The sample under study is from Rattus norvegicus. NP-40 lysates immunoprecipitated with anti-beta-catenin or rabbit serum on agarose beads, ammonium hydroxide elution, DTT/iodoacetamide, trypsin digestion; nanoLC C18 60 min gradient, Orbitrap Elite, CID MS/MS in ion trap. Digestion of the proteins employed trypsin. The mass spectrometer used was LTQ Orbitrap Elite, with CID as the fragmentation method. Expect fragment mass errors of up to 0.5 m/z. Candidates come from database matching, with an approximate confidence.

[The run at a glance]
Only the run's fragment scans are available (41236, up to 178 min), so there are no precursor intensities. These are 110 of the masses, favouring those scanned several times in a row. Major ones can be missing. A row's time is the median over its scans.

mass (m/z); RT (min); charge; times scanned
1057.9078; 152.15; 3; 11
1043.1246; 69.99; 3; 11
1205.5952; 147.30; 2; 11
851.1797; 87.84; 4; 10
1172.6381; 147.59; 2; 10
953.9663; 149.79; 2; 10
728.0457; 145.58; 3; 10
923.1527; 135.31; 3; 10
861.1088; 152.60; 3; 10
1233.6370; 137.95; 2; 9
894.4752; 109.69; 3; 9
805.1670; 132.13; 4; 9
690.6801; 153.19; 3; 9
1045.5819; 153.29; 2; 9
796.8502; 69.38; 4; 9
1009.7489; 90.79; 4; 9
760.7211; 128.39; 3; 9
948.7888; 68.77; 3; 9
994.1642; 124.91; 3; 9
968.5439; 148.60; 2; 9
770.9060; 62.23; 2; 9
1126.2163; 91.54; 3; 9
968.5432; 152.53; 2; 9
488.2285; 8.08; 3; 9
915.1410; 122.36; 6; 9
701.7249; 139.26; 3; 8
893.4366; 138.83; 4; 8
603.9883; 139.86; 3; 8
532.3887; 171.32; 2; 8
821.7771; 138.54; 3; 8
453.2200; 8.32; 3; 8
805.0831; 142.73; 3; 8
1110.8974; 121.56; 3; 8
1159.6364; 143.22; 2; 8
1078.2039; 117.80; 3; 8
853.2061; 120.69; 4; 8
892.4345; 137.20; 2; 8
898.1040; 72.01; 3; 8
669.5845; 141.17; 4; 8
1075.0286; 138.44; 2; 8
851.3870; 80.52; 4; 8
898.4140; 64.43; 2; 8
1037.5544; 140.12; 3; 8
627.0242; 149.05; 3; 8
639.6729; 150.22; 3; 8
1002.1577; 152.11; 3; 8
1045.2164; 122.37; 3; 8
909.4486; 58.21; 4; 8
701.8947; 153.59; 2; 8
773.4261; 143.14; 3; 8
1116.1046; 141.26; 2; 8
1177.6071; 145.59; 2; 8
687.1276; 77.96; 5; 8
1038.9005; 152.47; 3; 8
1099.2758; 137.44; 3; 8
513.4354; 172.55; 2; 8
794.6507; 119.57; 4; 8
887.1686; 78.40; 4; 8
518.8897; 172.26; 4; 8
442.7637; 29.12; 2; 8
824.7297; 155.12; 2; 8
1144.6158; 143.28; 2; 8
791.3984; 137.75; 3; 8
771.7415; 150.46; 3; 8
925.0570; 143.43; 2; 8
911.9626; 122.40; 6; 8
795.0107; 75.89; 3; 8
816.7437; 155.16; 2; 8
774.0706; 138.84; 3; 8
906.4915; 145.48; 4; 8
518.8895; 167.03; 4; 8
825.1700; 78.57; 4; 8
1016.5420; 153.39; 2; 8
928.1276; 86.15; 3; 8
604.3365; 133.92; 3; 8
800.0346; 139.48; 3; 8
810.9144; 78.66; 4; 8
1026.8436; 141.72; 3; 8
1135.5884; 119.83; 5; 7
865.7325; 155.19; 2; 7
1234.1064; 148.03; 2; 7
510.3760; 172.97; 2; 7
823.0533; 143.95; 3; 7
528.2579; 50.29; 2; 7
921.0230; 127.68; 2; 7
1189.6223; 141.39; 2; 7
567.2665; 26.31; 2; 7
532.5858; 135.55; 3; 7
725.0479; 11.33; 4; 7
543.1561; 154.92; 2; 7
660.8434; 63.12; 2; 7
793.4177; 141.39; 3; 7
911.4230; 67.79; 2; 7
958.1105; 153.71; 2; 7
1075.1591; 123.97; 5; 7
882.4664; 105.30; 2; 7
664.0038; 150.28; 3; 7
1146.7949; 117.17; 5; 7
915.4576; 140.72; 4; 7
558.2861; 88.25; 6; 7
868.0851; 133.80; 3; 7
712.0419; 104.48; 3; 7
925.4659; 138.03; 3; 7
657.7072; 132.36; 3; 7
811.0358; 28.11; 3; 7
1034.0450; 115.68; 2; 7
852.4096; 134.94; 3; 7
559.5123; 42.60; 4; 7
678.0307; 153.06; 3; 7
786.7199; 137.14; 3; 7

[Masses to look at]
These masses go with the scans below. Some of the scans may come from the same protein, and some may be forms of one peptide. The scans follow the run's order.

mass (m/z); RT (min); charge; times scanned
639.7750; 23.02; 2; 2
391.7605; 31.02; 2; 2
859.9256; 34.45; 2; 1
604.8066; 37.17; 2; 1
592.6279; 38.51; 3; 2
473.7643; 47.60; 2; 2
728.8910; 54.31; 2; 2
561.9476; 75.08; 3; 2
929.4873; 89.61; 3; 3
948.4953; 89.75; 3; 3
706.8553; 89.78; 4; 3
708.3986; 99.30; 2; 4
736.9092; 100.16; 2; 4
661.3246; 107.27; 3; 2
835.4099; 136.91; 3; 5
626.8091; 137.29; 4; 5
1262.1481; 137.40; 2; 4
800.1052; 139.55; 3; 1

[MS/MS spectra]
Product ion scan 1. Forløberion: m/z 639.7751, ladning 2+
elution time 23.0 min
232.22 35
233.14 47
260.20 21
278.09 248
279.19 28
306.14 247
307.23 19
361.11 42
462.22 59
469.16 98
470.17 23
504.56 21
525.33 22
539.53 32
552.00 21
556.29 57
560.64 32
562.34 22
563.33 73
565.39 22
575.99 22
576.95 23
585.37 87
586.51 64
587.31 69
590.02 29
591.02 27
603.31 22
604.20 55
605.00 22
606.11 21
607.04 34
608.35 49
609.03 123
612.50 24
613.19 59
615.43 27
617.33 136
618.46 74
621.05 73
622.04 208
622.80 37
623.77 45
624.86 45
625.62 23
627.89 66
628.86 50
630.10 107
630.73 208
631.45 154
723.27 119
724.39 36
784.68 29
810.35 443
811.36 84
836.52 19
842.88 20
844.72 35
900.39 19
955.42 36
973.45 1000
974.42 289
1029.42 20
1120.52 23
Putative peptide: [Carbamidomethyl]-TFYSC[Carbamidomethyl]TTEGR
Confidence: favoured
Could also be: n/a
Source protein: Fibronectin (Fn1, P04937), if the peptide is right
Marked peaks: y2 at 232.22; a2 at 278.09; b2 at 306.14; y3 at 361.11; y4 at 462.22; b3 at 469.16; b3 13C at 470.17; b4 at 556.29; y5 at 563.33; precursor-H2O++ at 630.73; y6 at 723.27; y6 13C at 724.39; y7 at 810.35; y7 13C at 811.36; b7-H2O at 900.39; y8-H2O at 955.42; y8 at 973.45; y8 13C at 974.42; b8-H2O at 1029.42; y9 at 1120.52

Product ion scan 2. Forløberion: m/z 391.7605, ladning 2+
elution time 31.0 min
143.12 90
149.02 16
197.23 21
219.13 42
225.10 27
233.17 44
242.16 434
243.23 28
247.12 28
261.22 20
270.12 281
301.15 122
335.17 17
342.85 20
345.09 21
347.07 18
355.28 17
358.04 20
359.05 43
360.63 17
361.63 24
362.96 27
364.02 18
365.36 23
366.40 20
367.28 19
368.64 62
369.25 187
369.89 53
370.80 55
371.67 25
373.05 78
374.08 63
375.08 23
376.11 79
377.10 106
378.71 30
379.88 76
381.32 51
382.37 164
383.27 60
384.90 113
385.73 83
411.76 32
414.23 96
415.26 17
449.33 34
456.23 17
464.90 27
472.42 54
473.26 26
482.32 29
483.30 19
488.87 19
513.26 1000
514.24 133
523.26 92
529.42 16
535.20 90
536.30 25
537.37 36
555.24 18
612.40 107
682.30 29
Putative peptide: [Carbamidomethyl]-IVVIPGK
Confidence: uncertain
Could also be: n/a
Source protein: Histone-arginine methyltransferase CARM1 (Carm1, Q4AE70), if the peptide is right
Marked peaks: a1 at 143.12; a2 at 242.16; b2 at 270.12; y3 at 301.15; b3 at 369.25; y4 at 414.23; y4 13C at 415.26; b4 at 482.32; y5 at 513.26; y5 13C at 514.24; y6 at 612.40

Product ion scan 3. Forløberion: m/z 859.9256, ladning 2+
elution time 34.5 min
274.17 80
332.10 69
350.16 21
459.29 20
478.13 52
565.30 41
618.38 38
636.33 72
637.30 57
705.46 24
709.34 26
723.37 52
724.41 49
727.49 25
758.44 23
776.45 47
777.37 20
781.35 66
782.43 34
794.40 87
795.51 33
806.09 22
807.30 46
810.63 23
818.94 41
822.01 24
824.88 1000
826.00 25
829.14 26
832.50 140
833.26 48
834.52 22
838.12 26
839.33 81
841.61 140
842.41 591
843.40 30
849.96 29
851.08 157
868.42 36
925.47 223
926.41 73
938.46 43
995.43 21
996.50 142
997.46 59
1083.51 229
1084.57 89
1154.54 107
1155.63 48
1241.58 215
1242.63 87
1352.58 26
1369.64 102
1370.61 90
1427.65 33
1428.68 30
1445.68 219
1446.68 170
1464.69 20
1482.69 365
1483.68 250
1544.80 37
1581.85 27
Putative peptide: HVLQSASAGSGSFTDVR
Confidence: secure
Could also be: n/a
Source protein: Fibronectin (Fn1, P04937)
Marked peaks: y2 at 274.17; b3-H2O at 332.10; b3 at 350.16; b4 at 478.13; b5 at 565.30; b6-H2O at 618.38; b6 at 636.33; y5 at 637.30; b7-H2O at 705.46; b7 at 723.37; b8-H2O at 776.45; y7 at 781.35; y7 13C at 782.43; b8 at 794.40; b8 13C at 795.51; b9-NH3 at 834.52; precursor-H2O++ at 851.08; y8 at 868.42; y9 at 925.47; y9 13C at 926.41; b10 at 938.46; b11 at 995.43; y10 at 996.50; y10 13C at 997.46; y11 at 1083.51; y11 13C at 1084.57; y12 at 1154.54; y12 13C at 1155.63; y13 at 1241.58; y13 13C at 1242.63; y14-NH3 at 1352.58; y14 at 1369.64; y14 13C at 1370.61; b15-H2O at 1427.65; b15 at 1445.68; b15 13C at 1446.68; y15-H2O at 1464.69; y15 at 1482.69; y15 13C at 1483.68; b16 at 1544.80; y16 at 1581.85

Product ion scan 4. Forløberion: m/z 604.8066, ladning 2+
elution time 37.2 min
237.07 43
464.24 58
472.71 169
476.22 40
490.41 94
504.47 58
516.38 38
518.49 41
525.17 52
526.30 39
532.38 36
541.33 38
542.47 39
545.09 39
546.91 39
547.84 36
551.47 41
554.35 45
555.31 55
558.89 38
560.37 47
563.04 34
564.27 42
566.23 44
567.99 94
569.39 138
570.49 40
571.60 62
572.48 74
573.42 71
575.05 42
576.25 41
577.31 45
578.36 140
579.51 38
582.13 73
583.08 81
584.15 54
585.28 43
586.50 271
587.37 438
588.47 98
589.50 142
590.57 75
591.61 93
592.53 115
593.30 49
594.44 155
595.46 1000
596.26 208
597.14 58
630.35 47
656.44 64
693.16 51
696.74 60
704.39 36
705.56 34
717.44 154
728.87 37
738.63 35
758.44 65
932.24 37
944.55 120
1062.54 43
Putative peptide: TYWQNQIQK
Confidence: secure
Could also be: n/a
Source protein: Similar to 9230105E10Rik protein (Trim5, F7FKX1)
Marked peaks: a2 at 237.07; y7++ at 472.71; y4 at 516.38; precursor-H2O++ at 595.46; y5 at 630.35; b5 at 693.16; y6 at 758.44; y7 at 944.55; b8 at 1062.54

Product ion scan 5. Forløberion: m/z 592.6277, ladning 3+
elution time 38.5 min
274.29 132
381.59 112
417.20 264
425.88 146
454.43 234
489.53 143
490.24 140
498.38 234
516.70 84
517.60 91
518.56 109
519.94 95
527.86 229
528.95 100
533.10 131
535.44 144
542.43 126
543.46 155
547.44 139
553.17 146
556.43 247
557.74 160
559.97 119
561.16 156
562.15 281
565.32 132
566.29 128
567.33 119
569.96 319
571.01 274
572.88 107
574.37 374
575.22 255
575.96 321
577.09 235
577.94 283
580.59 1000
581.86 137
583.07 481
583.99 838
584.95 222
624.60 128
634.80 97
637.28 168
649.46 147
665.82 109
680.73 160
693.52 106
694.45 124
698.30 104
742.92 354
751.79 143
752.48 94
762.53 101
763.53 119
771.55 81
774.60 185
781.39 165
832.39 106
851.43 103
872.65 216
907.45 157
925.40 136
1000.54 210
Against scan 3, this peptide measures about 57.02 Da heavier. The peaks in common include that scan's y2, y5, y7 and y9. Moved by the same mass: scan 3's b4 to 535.44, b8 to 851.43.
Putative peptide: [Carbamidomethyl]-HVLQSASAGSGSFTDVR
Confidence: uncertain
Could also be: H[Carbamidomethyl]VLQSASAGSGSFTDVR - outside chance
The peaks do not settle the modification site.
Source protein: Fibronectin (Fn1, P04937), if the peptide is right
Marked peaks (top candidate): y2 at 274.29; y4 at 490.24; b10++ at 498.38; b4 at 535.44; y11++ at 542.43; y12++ at 577.94; y5 at 637.28; b14++ at 694.45; b15-H2O++ at 742.92; b15++ at 751.79; y7 at 781.39; b8 at 851.43; y9 at 925.40

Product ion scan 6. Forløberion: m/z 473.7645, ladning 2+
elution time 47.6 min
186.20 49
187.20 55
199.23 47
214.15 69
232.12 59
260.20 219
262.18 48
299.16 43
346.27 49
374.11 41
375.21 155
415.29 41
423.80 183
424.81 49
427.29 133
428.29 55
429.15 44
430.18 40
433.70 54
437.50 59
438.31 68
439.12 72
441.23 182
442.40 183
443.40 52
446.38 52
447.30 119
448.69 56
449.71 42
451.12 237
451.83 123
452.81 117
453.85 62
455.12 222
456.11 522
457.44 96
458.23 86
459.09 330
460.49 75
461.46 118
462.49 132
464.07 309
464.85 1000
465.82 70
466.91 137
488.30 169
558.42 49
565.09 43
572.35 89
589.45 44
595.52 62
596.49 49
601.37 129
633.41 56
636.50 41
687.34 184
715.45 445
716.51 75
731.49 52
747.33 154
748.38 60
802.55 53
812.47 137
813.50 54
Putative peptide: [Carbamidomethyl]-SSNLLDLK
Confidence: uncertain
Could also be: n/a
Source protein: Histone-arginine methyltransferase CARM1 (Carm1, Q4AE70) (or a close relative), if the peptide is right
Marked peaks: b2-H2O at 214.15; b2 at 232.12; y2 at 260.20; b3 at 346.27; y3 at 375.21; b4-H2O at 441.23; b4 at 459.09; precursor-H2O++ at 464.85; y4 at 488.30; b5 at 572.35; y5 at 601.37; b6 at 687.34; y6 at 715.45; y6 13C at 716.51; y7 at 802.55

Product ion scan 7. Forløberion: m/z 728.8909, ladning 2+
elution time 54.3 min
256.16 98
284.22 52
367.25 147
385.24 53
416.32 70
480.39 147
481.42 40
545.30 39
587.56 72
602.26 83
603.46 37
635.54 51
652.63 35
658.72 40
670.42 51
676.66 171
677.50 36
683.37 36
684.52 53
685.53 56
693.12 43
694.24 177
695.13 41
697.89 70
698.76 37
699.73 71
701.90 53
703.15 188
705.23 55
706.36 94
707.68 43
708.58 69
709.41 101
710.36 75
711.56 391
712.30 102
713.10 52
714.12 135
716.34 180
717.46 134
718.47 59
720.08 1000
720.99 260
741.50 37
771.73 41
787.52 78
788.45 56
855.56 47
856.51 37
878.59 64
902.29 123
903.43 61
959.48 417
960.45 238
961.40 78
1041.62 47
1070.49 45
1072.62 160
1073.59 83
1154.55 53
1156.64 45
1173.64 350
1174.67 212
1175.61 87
Putative peptide: [Carbamidomethyl]-LLTIGDANGEIQR
Confidence: favoured
Could also be: n/a
Source protein: Histone-arginine methyltransferase CARM1 (Carm1, Q4AE70), if the peptide is right
Marked peaks: a2 at 256.16; b2 at 284.22; b3-H2O at 367.25; b3 at 385.24; y3 at 416.32; b4-H2O or y9++ at 480.39; y4 at 545.30; y5 at 602.26; y5 13C at 603.46; b6 at 670.42; y6 at 716.34; precursor-H2O++ at 720.08; b7 at 741.50; y7 at 787.52; b8 at 855.56; y8 at 902.29; y8 13C at 903.43; y9 at 959.48; y9 13C at 960.45; b10 at 1041.62; y10 at 1072.62; y10 13C at 1073.59; b11 at 1154.55; y11-NH3 at 1156.64; y11 at 1173.64; y11 13C at 1174.67

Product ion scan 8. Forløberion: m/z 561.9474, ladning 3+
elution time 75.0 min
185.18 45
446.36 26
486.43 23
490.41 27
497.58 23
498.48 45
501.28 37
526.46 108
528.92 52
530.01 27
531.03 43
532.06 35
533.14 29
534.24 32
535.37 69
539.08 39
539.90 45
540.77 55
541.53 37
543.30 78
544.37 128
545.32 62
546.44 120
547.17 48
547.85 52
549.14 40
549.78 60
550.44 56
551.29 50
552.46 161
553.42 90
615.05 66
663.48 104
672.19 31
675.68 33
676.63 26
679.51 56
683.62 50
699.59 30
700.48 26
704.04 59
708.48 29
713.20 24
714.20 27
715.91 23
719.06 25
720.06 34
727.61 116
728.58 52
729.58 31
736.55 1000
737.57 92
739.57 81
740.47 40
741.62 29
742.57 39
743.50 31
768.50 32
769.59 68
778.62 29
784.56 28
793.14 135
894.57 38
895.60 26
Putative peptide: no reliable match

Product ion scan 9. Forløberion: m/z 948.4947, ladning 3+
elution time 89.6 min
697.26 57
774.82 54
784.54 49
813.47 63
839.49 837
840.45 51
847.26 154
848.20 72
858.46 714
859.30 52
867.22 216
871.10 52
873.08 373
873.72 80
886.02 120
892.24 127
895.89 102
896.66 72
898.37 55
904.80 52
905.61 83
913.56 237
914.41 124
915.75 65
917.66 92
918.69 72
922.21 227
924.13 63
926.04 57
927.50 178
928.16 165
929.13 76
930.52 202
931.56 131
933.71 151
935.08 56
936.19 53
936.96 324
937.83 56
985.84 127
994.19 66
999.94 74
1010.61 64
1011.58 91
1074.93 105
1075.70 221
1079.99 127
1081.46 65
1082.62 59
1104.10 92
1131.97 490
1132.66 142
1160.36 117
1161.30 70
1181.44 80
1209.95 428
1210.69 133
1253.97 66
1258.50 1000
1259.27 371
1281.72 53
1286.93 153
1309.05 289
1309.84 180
Putative peptide: [Carbamidomethyl]-GLTPGVIYEGQLISIQQYGHQEVTR
Confidence: outside chance
Could also be: n/a
Source protein: Fibronectin (Fn1, P04937), if the peptide is right
Marked peaks: y22+++ at 839.49; b8 at 858.46; b8 13C at 859.30; y23+++ at 873.08; b17++ at 928.16; y18++ at 1074.93; y19++ at 1131.97; y21++ at 1209.95; y22++ at 1258.50; y23++ at 1309.05

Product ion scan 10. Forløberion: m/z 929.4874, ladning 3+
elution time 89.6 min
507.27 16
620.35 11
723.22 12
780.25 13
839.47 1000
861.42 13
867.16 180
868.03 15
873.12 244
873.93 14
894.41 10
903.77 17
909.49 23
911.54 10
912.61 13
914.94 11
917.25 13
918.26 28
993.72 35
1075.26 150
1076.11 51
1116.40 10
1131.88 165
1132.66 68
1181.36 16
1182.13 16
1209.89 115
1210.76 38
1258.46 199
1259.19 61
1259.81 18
Putative peptide: GLTPGVIYEGQLISIQQYGHQEVTR
Confidence: probable
Could also be: n/a
Source protein: Fibronectin (Fn1, P04937)
Marked peaks: y22+++ at 839.47; y23-H2O+++ or y23-NH3+++ at 867.16; y23+++ at 873.12; y17++ at 993.72; y18++ at 1075.26; y19++ at 1131.88; y21++ at 1209.89; y22++ at 1258.46

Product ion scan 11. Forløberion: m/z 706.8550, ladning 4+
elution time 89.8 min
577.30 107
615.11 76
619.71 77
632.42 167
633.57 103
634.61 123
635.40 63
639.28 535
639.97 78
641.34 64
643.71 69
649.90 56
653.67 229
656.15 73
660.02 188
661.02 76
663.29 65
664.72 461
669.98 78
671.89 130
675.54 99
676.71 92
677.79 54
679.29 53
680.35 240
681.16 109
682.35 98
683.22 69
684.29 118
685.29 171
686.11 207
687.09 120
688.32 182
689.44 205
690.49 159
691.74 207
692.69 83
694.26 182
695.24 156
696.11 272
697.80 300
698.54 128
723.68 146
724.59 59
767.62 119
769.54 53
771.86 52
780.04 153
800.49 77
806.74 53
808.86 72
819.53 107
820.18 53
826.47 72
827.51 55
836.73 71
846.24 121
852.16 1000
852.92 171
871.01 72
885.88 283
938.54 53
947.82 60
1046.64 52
Putative peptide: GLTPGVIYEGQLISIQQYGHQEVTR + a calcium ion in place of two protons (+37.947 Da) (site open)
Confidence: probable
Could also be: n/a
Source protein: Fibronectin (Fn1, P04937)
Marked peaks: y5 at 632.42; y6 at 769.54; y13++ at 780.04; y7 at 826.47; y22+++ at 852.16

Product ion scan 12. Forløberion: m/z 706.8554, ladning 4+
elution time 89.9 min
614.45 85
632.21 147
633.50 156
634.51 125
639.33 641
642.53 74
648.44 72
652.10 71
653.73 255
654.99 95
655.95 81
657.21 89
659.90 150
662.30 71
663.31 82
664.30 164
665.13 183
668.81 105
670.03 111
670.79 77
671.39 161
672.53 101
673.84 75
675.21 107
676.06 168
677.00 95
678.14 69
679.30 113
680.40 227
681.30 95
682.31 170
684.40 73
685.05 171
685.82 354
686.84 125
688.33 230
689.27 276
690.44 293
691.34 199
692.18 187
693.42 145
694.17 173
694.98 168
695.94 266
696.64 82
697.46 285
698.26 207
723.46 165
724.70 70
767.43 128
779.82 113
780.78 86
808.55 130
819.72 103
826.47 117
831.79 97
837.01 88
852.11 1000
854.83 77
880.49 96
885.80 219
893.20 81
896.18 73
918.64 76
Putative peptide: no reliable match

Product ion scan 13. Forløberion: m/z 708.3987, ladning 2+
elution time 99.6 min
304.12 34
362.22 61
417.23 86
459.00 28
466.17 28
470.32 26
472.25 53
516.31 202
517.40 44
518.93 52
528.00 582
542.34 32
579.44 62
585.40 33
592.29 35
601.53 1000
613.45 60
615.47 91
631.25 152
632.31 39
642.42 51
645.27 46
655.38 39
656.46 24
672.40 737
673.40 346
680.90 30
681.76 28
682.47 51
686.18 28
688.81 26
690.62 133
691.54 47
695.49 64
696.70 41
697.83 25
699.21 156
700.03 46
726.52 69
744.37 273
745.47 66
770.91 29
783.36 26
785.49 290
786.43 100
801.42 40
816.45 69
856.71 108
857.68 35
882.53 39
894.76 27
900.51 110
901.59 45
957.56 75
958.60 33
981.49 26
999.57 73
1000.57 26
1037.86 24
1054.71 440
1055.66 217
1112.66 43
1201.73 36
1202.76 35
Putative peptide: VDFPTAIGVVLER
Confidence: secure
Could also be: n/a
Source protein: Actin-like protein 6A (Actl6a, Q4KM87)
Marked peaks: y2 at 304.12; b3 at 362.22; y3 at 417.23; y4 at 516.31; y4 13C at 517.40; y10++ at 528.00; b5-H2O at 542.34; y11++ at 601.53; y5 at 615.47; b6 at 631.25; b6 13C at 632.31; y6-NH3 at 655.38; y6 at 672.40; y6 13C at 673.40; precursor-H2O++ at 699.21; b7 at 744.37; b7 13C at 745.47; b8-H2O at 783.36; y7 at 785.49; y7 13C at 786.43; b8 at 801.42; y8 at 856.71; y8 13C at 857.68; b9-H2O at 882.53; b9 at 900.51; b9 13C at 901.59; y9 at 957.56; y9 13C at 958.60; b10-H2O at 981.49; b10 at 999.57; b10 13C at 1000.57; y10 at 1054.71; y10 13C at 1055.66; b11 at 1112.66; y11 at 1201.73

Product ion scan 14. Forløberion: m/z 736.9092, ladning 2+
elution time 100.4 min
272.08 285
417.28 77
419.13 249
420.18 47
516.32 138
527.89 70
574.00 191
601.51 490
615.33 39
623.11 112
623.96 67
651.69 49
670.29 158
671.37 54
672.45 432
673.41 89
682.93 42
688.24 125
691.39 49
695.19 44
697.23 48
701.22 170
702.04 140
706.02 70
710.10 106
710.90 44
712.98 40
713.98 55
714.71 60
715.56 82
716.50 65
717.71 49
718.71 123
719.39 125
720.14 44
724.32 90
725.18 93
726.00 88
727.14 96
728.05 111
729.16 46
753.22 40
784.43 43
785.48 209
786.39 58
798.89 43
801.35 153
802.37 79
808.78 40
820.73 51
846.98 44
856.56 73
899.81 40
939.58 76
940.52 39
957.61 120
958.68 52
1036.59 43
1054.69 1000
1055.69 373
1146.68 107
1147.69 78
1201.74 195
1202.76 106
Compared with scan 13, the neutral mass is about 57.02 Da heavier. Shared peaks include that scan's y6, y7, y8, y9, y10, y10++, y11 and y11++. Shifted by that mass: scan 13's b3 to 419.13, b6 to 688.24, b7 to 801.35.
Putative peptide: [Carbamidomethyl]-VDFPTAIGVVLER
Confidence: uncertain
Could also be: VD[Carbamidomethyl]FPTAIGVVLER - outside chance
The peaks do not settle the modification site.
Source protein: Actin-like protein 6A (Actl6a, Q4KM87), if the peptide is right
Marked peaks (top candidate): b2 at 272.08; y3 at 417.28; b3 at 419.13; b3 13C at 420.18; y4 or b4 at 516.32; y10++ at 527.89; y11++ at 601.51; y5 at 615.33; b6-H2O at 670.29; b6-H2O 13C at 671.37; y6 at 672.45; y6 13C at 673.41; b6 at 688.24; precursor-H2O++ at 728.05; y7 at 785.48; y7 13C at 786.39; b7 at 801.35; b7 13C at 802.37; y8 at 856.56; y9 at 957.61; y9 13C at 958.68; y10-H2O at 1036.59; y10 at 1054.69; y10 13C at 1055.69; y11 at 1201.74; y11 13C at 1202.76

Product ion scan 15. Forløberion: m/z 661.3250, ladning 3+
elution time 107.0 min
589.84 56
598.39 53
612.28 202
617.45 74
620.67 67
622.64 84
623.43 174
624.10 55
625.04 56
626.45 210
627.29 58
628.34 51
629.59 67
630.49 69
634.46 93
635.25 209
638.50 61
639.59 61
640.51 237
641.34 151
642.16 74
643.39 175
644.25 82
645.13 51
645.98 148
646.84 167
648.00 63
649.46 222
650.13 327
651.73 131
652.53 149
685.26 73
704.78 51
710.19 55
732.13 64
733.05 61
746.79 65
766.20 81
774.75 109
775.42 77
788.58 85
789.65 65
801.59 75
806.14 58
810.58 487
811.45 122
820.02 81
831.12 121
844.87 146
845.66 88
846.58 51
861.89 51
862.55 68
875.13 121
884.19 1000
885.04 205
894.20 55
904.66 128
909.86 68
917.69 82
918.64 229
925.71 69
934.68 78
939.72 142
Putative peptide: none found

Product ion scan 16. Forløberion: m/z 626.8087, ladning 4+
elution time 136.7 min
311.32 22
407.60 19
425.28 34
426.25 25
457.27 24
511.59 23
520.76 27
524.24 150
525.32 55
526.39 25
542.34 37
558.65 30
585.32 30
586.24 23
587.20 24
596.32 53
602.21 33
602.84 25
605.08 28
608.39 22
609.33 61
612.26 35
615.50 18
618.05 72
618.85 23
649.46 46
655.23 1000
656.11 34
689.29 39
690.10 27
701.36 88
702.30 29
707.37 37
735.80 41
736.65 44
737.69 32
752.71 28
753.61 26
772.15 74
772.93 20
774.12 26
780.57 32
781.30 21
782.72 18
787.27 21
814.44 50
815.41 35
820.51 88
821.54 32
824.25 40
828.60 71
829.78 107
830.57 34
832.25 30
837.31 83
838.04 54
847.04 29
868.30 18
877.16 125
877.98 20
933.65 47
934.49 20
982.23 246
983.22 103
Putative peptide: QGLSGVPILSEEELSLLDEFYK with a calcium ion in place of two protons (+37.947 Da); the site is not settled
Confidence: uncertain
Could also be: n/a
Source protein: Caprin-1 (Caprin1, Q5M9G3), if the peptide is right
Marked peaks: b5-H2O at 425.28; y3 at 457.27; b6-H2O at 524.24; b6 at 542.34; y5 at 701.36; y5 13C at 702.30; y6 at 814.44; y13++ at 820.51; y14++ at 877.16; y16++ at 982.23

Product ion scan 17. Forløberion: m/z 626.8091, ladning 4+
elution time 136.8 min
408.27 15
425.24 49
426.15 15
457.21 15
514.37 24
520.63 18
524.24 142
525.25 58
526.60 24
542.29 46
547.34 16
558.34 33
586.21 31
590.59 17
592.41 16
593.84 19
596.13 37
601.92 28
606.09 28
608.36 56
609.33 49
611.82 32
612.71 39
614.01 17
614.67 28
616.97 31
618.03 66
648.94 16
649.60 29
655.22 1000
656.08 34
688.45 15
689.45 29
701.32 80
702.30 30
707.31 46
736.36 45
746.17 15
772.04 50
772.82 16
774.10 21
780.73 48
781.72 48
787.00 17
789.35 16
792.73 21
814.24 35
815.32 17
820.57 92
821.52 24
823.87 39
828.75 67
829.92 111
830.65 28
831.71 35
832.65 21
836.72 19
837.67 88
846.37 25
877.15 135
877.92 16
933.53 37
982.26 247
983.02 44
Putative peptide: QGLSGVPILSEEELSLLDEFYK with a calcium ion in place of two protons (+37.947 Da) (unlocalised)
Confidence: uncertain
Could also be: n/a
Source protein: Caprin-1 (Caprin1, Q5M9G3), if the peptide is right
Marked peaks: b5-H2O at 425.24; b5-H2O 13C at 426.15; b6-H2O at 524.24; b6 at 542.29; y4 at 586.21; y5 at 701.32; y5 13C at 702.30; y13++ at 820.57; y14++ at 877.15; y15++ at 933.53; y16++ at 982.26

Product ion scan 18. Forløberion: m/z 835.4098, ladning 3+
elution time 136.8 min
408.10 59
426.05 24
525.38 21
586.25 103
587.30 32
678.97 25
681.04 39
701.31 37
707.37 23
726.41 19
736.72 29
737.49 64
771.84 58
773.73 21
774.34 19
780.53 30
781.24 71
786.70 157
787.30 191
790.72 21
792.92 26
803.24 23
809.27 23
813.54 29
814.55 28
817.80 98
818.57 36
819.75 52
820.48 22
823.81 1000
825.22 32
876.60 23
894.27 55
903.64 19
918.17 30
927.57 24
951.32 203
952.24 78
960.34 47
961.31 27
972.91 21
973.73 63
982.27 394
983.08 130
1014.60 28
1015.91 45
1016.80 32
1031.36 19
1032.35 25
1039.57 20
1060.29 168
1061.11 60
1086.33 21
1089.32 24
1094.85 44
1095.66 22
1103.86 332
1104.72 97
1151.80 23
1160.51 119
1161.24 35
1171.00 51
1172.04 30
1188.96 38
Putative peptide: QGLSGVPILSEEELSLLDEFYK with a calcium ion in place of two protons (+37.947 Da); the site is not settled
Confidence: probable
Could also be: n/a
Source protein: Caprin-1 (Caprin1, Q5M9G3)
Marked peaks: y4 at 586.25; y4 13C at 587.30; y5 at 701.31; y13++ at 820.48; y7 at 927.57; y16++ at 982.27; y8 at 1014.60; y18++ at 1060.29; y19++ at 1103.86; y20++ at 1160.51

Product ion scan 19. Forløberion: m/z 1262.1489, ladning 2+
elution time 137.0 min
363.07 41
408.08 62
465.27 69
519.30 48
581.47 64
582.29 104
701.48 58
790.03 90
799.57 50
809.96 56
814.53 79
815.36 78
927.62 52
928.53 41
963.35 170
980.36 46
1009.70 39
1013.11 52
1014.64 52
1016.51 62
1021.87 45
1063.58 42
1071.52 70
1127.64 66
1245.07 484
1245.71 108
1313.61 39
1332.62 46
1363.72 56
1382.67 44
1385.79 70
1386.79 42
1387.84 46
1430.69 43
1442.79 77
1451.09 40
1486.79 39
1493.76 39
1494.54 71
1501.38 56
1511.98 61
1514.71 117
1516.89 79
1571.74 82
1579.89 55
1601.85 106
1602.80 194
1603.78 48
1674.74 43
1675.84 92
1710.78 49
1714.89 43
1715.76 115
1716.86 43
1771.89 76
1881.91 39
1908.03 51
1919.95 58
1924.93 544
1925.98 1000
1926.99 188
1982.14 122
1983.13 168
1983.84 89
Putative peptide: no confident match

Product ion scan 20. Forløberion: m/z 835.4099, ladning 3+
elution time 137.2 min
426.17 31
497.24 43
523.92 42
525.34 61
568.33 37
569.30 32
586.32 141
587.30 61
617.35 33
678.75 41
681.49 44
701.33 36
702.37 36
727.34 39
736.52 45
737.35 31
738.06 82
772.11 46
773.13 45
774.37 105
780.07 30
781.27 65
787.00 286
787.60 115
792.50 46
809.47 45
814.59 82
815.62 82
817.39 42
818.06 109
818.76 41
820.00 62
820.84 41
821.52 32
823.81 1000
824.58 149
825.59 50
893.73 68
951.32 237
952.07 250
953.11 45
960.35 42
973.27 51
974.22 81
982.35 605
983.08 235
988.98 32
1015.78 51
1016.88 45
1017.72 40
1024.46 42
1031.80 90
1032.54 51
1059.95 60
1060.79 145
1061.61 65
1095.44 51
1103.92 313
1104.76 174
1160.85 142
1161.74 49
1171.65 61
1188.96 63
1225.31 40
Putative peptide: QGLSGVPILSEEELSLLDEFYK + a calcium ion in place of two protons (+37.947 Da) (site open)
Confidence: uncertain
Could also be: n/a
Source protein: Caprin-1 (Caprin1, Q5M9G3), if the peptide is right
Marked peaks: b5-NH3 at 426.17; b6-NH3 at 525.34; y4-H2O at 568.33; y4 at 586.32; y4 13C at 587.30; y5 at 701.33; y6 at 814.59; b18-H2O++ at 951.32; y16++ at 982.35; y17++ at 1031.80; y19++ at 1103.92

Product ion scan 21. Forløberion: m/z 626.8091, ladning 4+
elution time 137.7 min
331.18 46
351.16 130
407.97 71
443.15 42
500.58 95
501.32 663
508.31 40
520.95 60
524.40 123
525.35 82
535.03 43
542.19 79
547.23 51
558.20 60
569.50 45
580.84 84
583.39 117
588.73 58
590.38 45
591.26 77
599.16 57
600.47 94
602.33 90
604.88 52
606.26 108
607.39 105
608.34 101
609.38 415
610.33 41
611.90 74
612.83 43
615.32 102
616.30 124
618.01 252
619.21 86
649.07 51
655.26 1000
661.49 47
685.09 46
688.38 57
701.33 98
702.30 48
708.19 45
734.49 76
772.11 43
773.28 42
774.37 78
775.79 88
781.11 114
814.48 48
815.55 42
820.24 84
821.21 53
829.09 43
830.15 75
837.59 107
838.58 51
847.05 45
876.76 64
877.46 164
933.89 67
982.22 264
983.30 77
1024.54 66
Putative peptide: QGLSGVPILSEEELSLLDEFYK with a calcium ion in place of two protons (+37.947 Da) (unlocalised)
Confidence: uncertain
Could also be: n/a
Source protein: Caprin-1 (Caprin1, Q5M9G3), if the peptide is right
Marked peaks: y5++ at 351.16; b5 at 443.15; b6-H2O at 524.40; b6 at 542.19; b12++ at 606.26; y5 at 701.33; y5 13C at 702.30; b8-H2O at 734.49; y6 at 814.48; y13++ at 820.24; y16++ at 982.22

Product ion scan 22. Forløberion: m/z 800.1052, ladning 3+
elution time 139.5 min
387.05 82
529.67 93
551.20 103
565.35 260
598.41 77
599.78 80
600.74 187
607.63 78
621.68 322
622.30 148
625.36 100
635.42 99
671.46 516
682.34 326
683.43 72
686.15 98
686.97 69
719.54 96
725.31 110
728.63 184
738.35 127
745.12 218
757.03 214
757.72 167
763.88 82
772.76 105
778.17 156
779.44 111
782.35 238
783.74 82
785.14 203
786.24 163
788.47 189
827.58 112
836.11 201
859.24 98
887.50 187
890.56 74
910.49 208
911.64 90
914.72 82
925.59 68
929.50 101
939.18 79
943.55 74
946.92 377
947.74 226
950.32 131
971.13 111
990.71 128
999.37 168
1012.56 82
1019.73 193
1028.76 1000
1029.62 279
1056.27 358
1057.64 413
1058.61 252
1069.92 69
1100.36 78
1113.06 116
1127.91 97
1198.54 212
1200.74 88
Putative peptide: [Carbamidomethyl]-SNVKPNSGELDPLYVVEVLLR
Confidence: favoured
Could also be: n/a
Source protein: Exosome RNA helicase MTR4 (Mtrex, A0A8I5ZXU0), if the peptide is right
Marked peaks: b5-H2O at 565.35; b11++ at 599.78; y10++ at 600.74; y6 at 728.63; y13++ at 779.44; y7 at 827.58; b15++ at 836.11; b17++ at 950.32; y8 or b18-H2O++ at 990.71; b18++ at 999.37; b19++ at 1056.27; b20++ at 1113.06; y20++ at 1127.91; b11 at 1198.54; y10 at 1200.74

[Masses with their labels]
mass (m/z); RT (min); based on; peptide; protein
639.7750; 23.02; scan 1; [Carbamidomethyl]-TFYSC[Carbamidomethyl]TTEGR (uncertain); Fn1, if the peptide is right
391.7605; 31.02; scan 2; [Carbamidomethyl]-IVVIPGK (only a guess); Carm1, if the peptide is right
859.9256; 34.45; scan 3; HVLQSASAGSGSFTDVR; Fn1
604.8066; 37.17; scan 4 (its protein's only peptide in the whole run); TYWQNQIQK; Trim5 (rests on one peptide)
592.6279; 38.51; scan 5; [Carbamidomethyl]-HVLQSASAGSGSFTDVR (uncertain); Fn1, if the peptide is right
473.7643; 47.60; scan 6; [Carbamidomethyl]-SSNLLDLK (uncertain); Carm1 (or a close relative), if the peptide is right
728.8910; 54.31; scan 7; [Carbamidomethyl]-LLTIGDANGEIQR (uncertain); Carm1, if the peptide is right
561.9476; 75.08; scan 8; unlabelled; -
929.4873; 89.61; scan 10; GLTPGVIYEGQLISIQQYGHQEVTR; Fn1
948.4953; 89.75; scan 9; [Carbamidomethyl]-GLTPGVIYEGQLISIQQYGHQEVTR (only a guess); Fn1, if the peptide is right
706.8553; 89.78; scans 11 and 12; GLTPGVIYEGQLISIQQYGHQEVTR with a calcium ion in place of two protons (+37.947 Da) (unlocalised); Fn1
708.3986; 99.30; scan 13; VDFPTAIGVVLER; Actl6a
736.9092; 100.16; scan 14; [Carbamidomethyl]-VDFPTAIGVVLER (uncertain); Actl6a, if the peptide is right
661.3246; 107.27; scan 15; unlabelled; -
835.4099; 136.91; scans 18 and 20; QGLSGVPILSEEELSLLDEFYK, carrying a calcium ion in place of two protons (+37.947 Da) at an undetermined site; Caprin1
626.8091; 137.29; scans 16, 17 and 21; QGLSGVPILSEEELSLLDEFYK and a calcium ion in place of two protons (+37.947 Da), position not fixed by the fragments (only a guess); Caprin1, if the peptide is right
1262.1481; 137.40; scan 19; unlabelled; -
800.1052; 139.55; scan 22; [Carbamidomethyl]-SNVKPNSGELDPLYVVEVLLR (uncertain); Mtrex, if the peptide is right

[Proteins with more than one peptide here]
- Scans 3, 10 and 11: 2 peptides of Fibronectin (Fn1, P04937). These scans cover residues 274-290 and 670-694 of its 2477 residues. Scans 1, 5 and 9 may belong here too.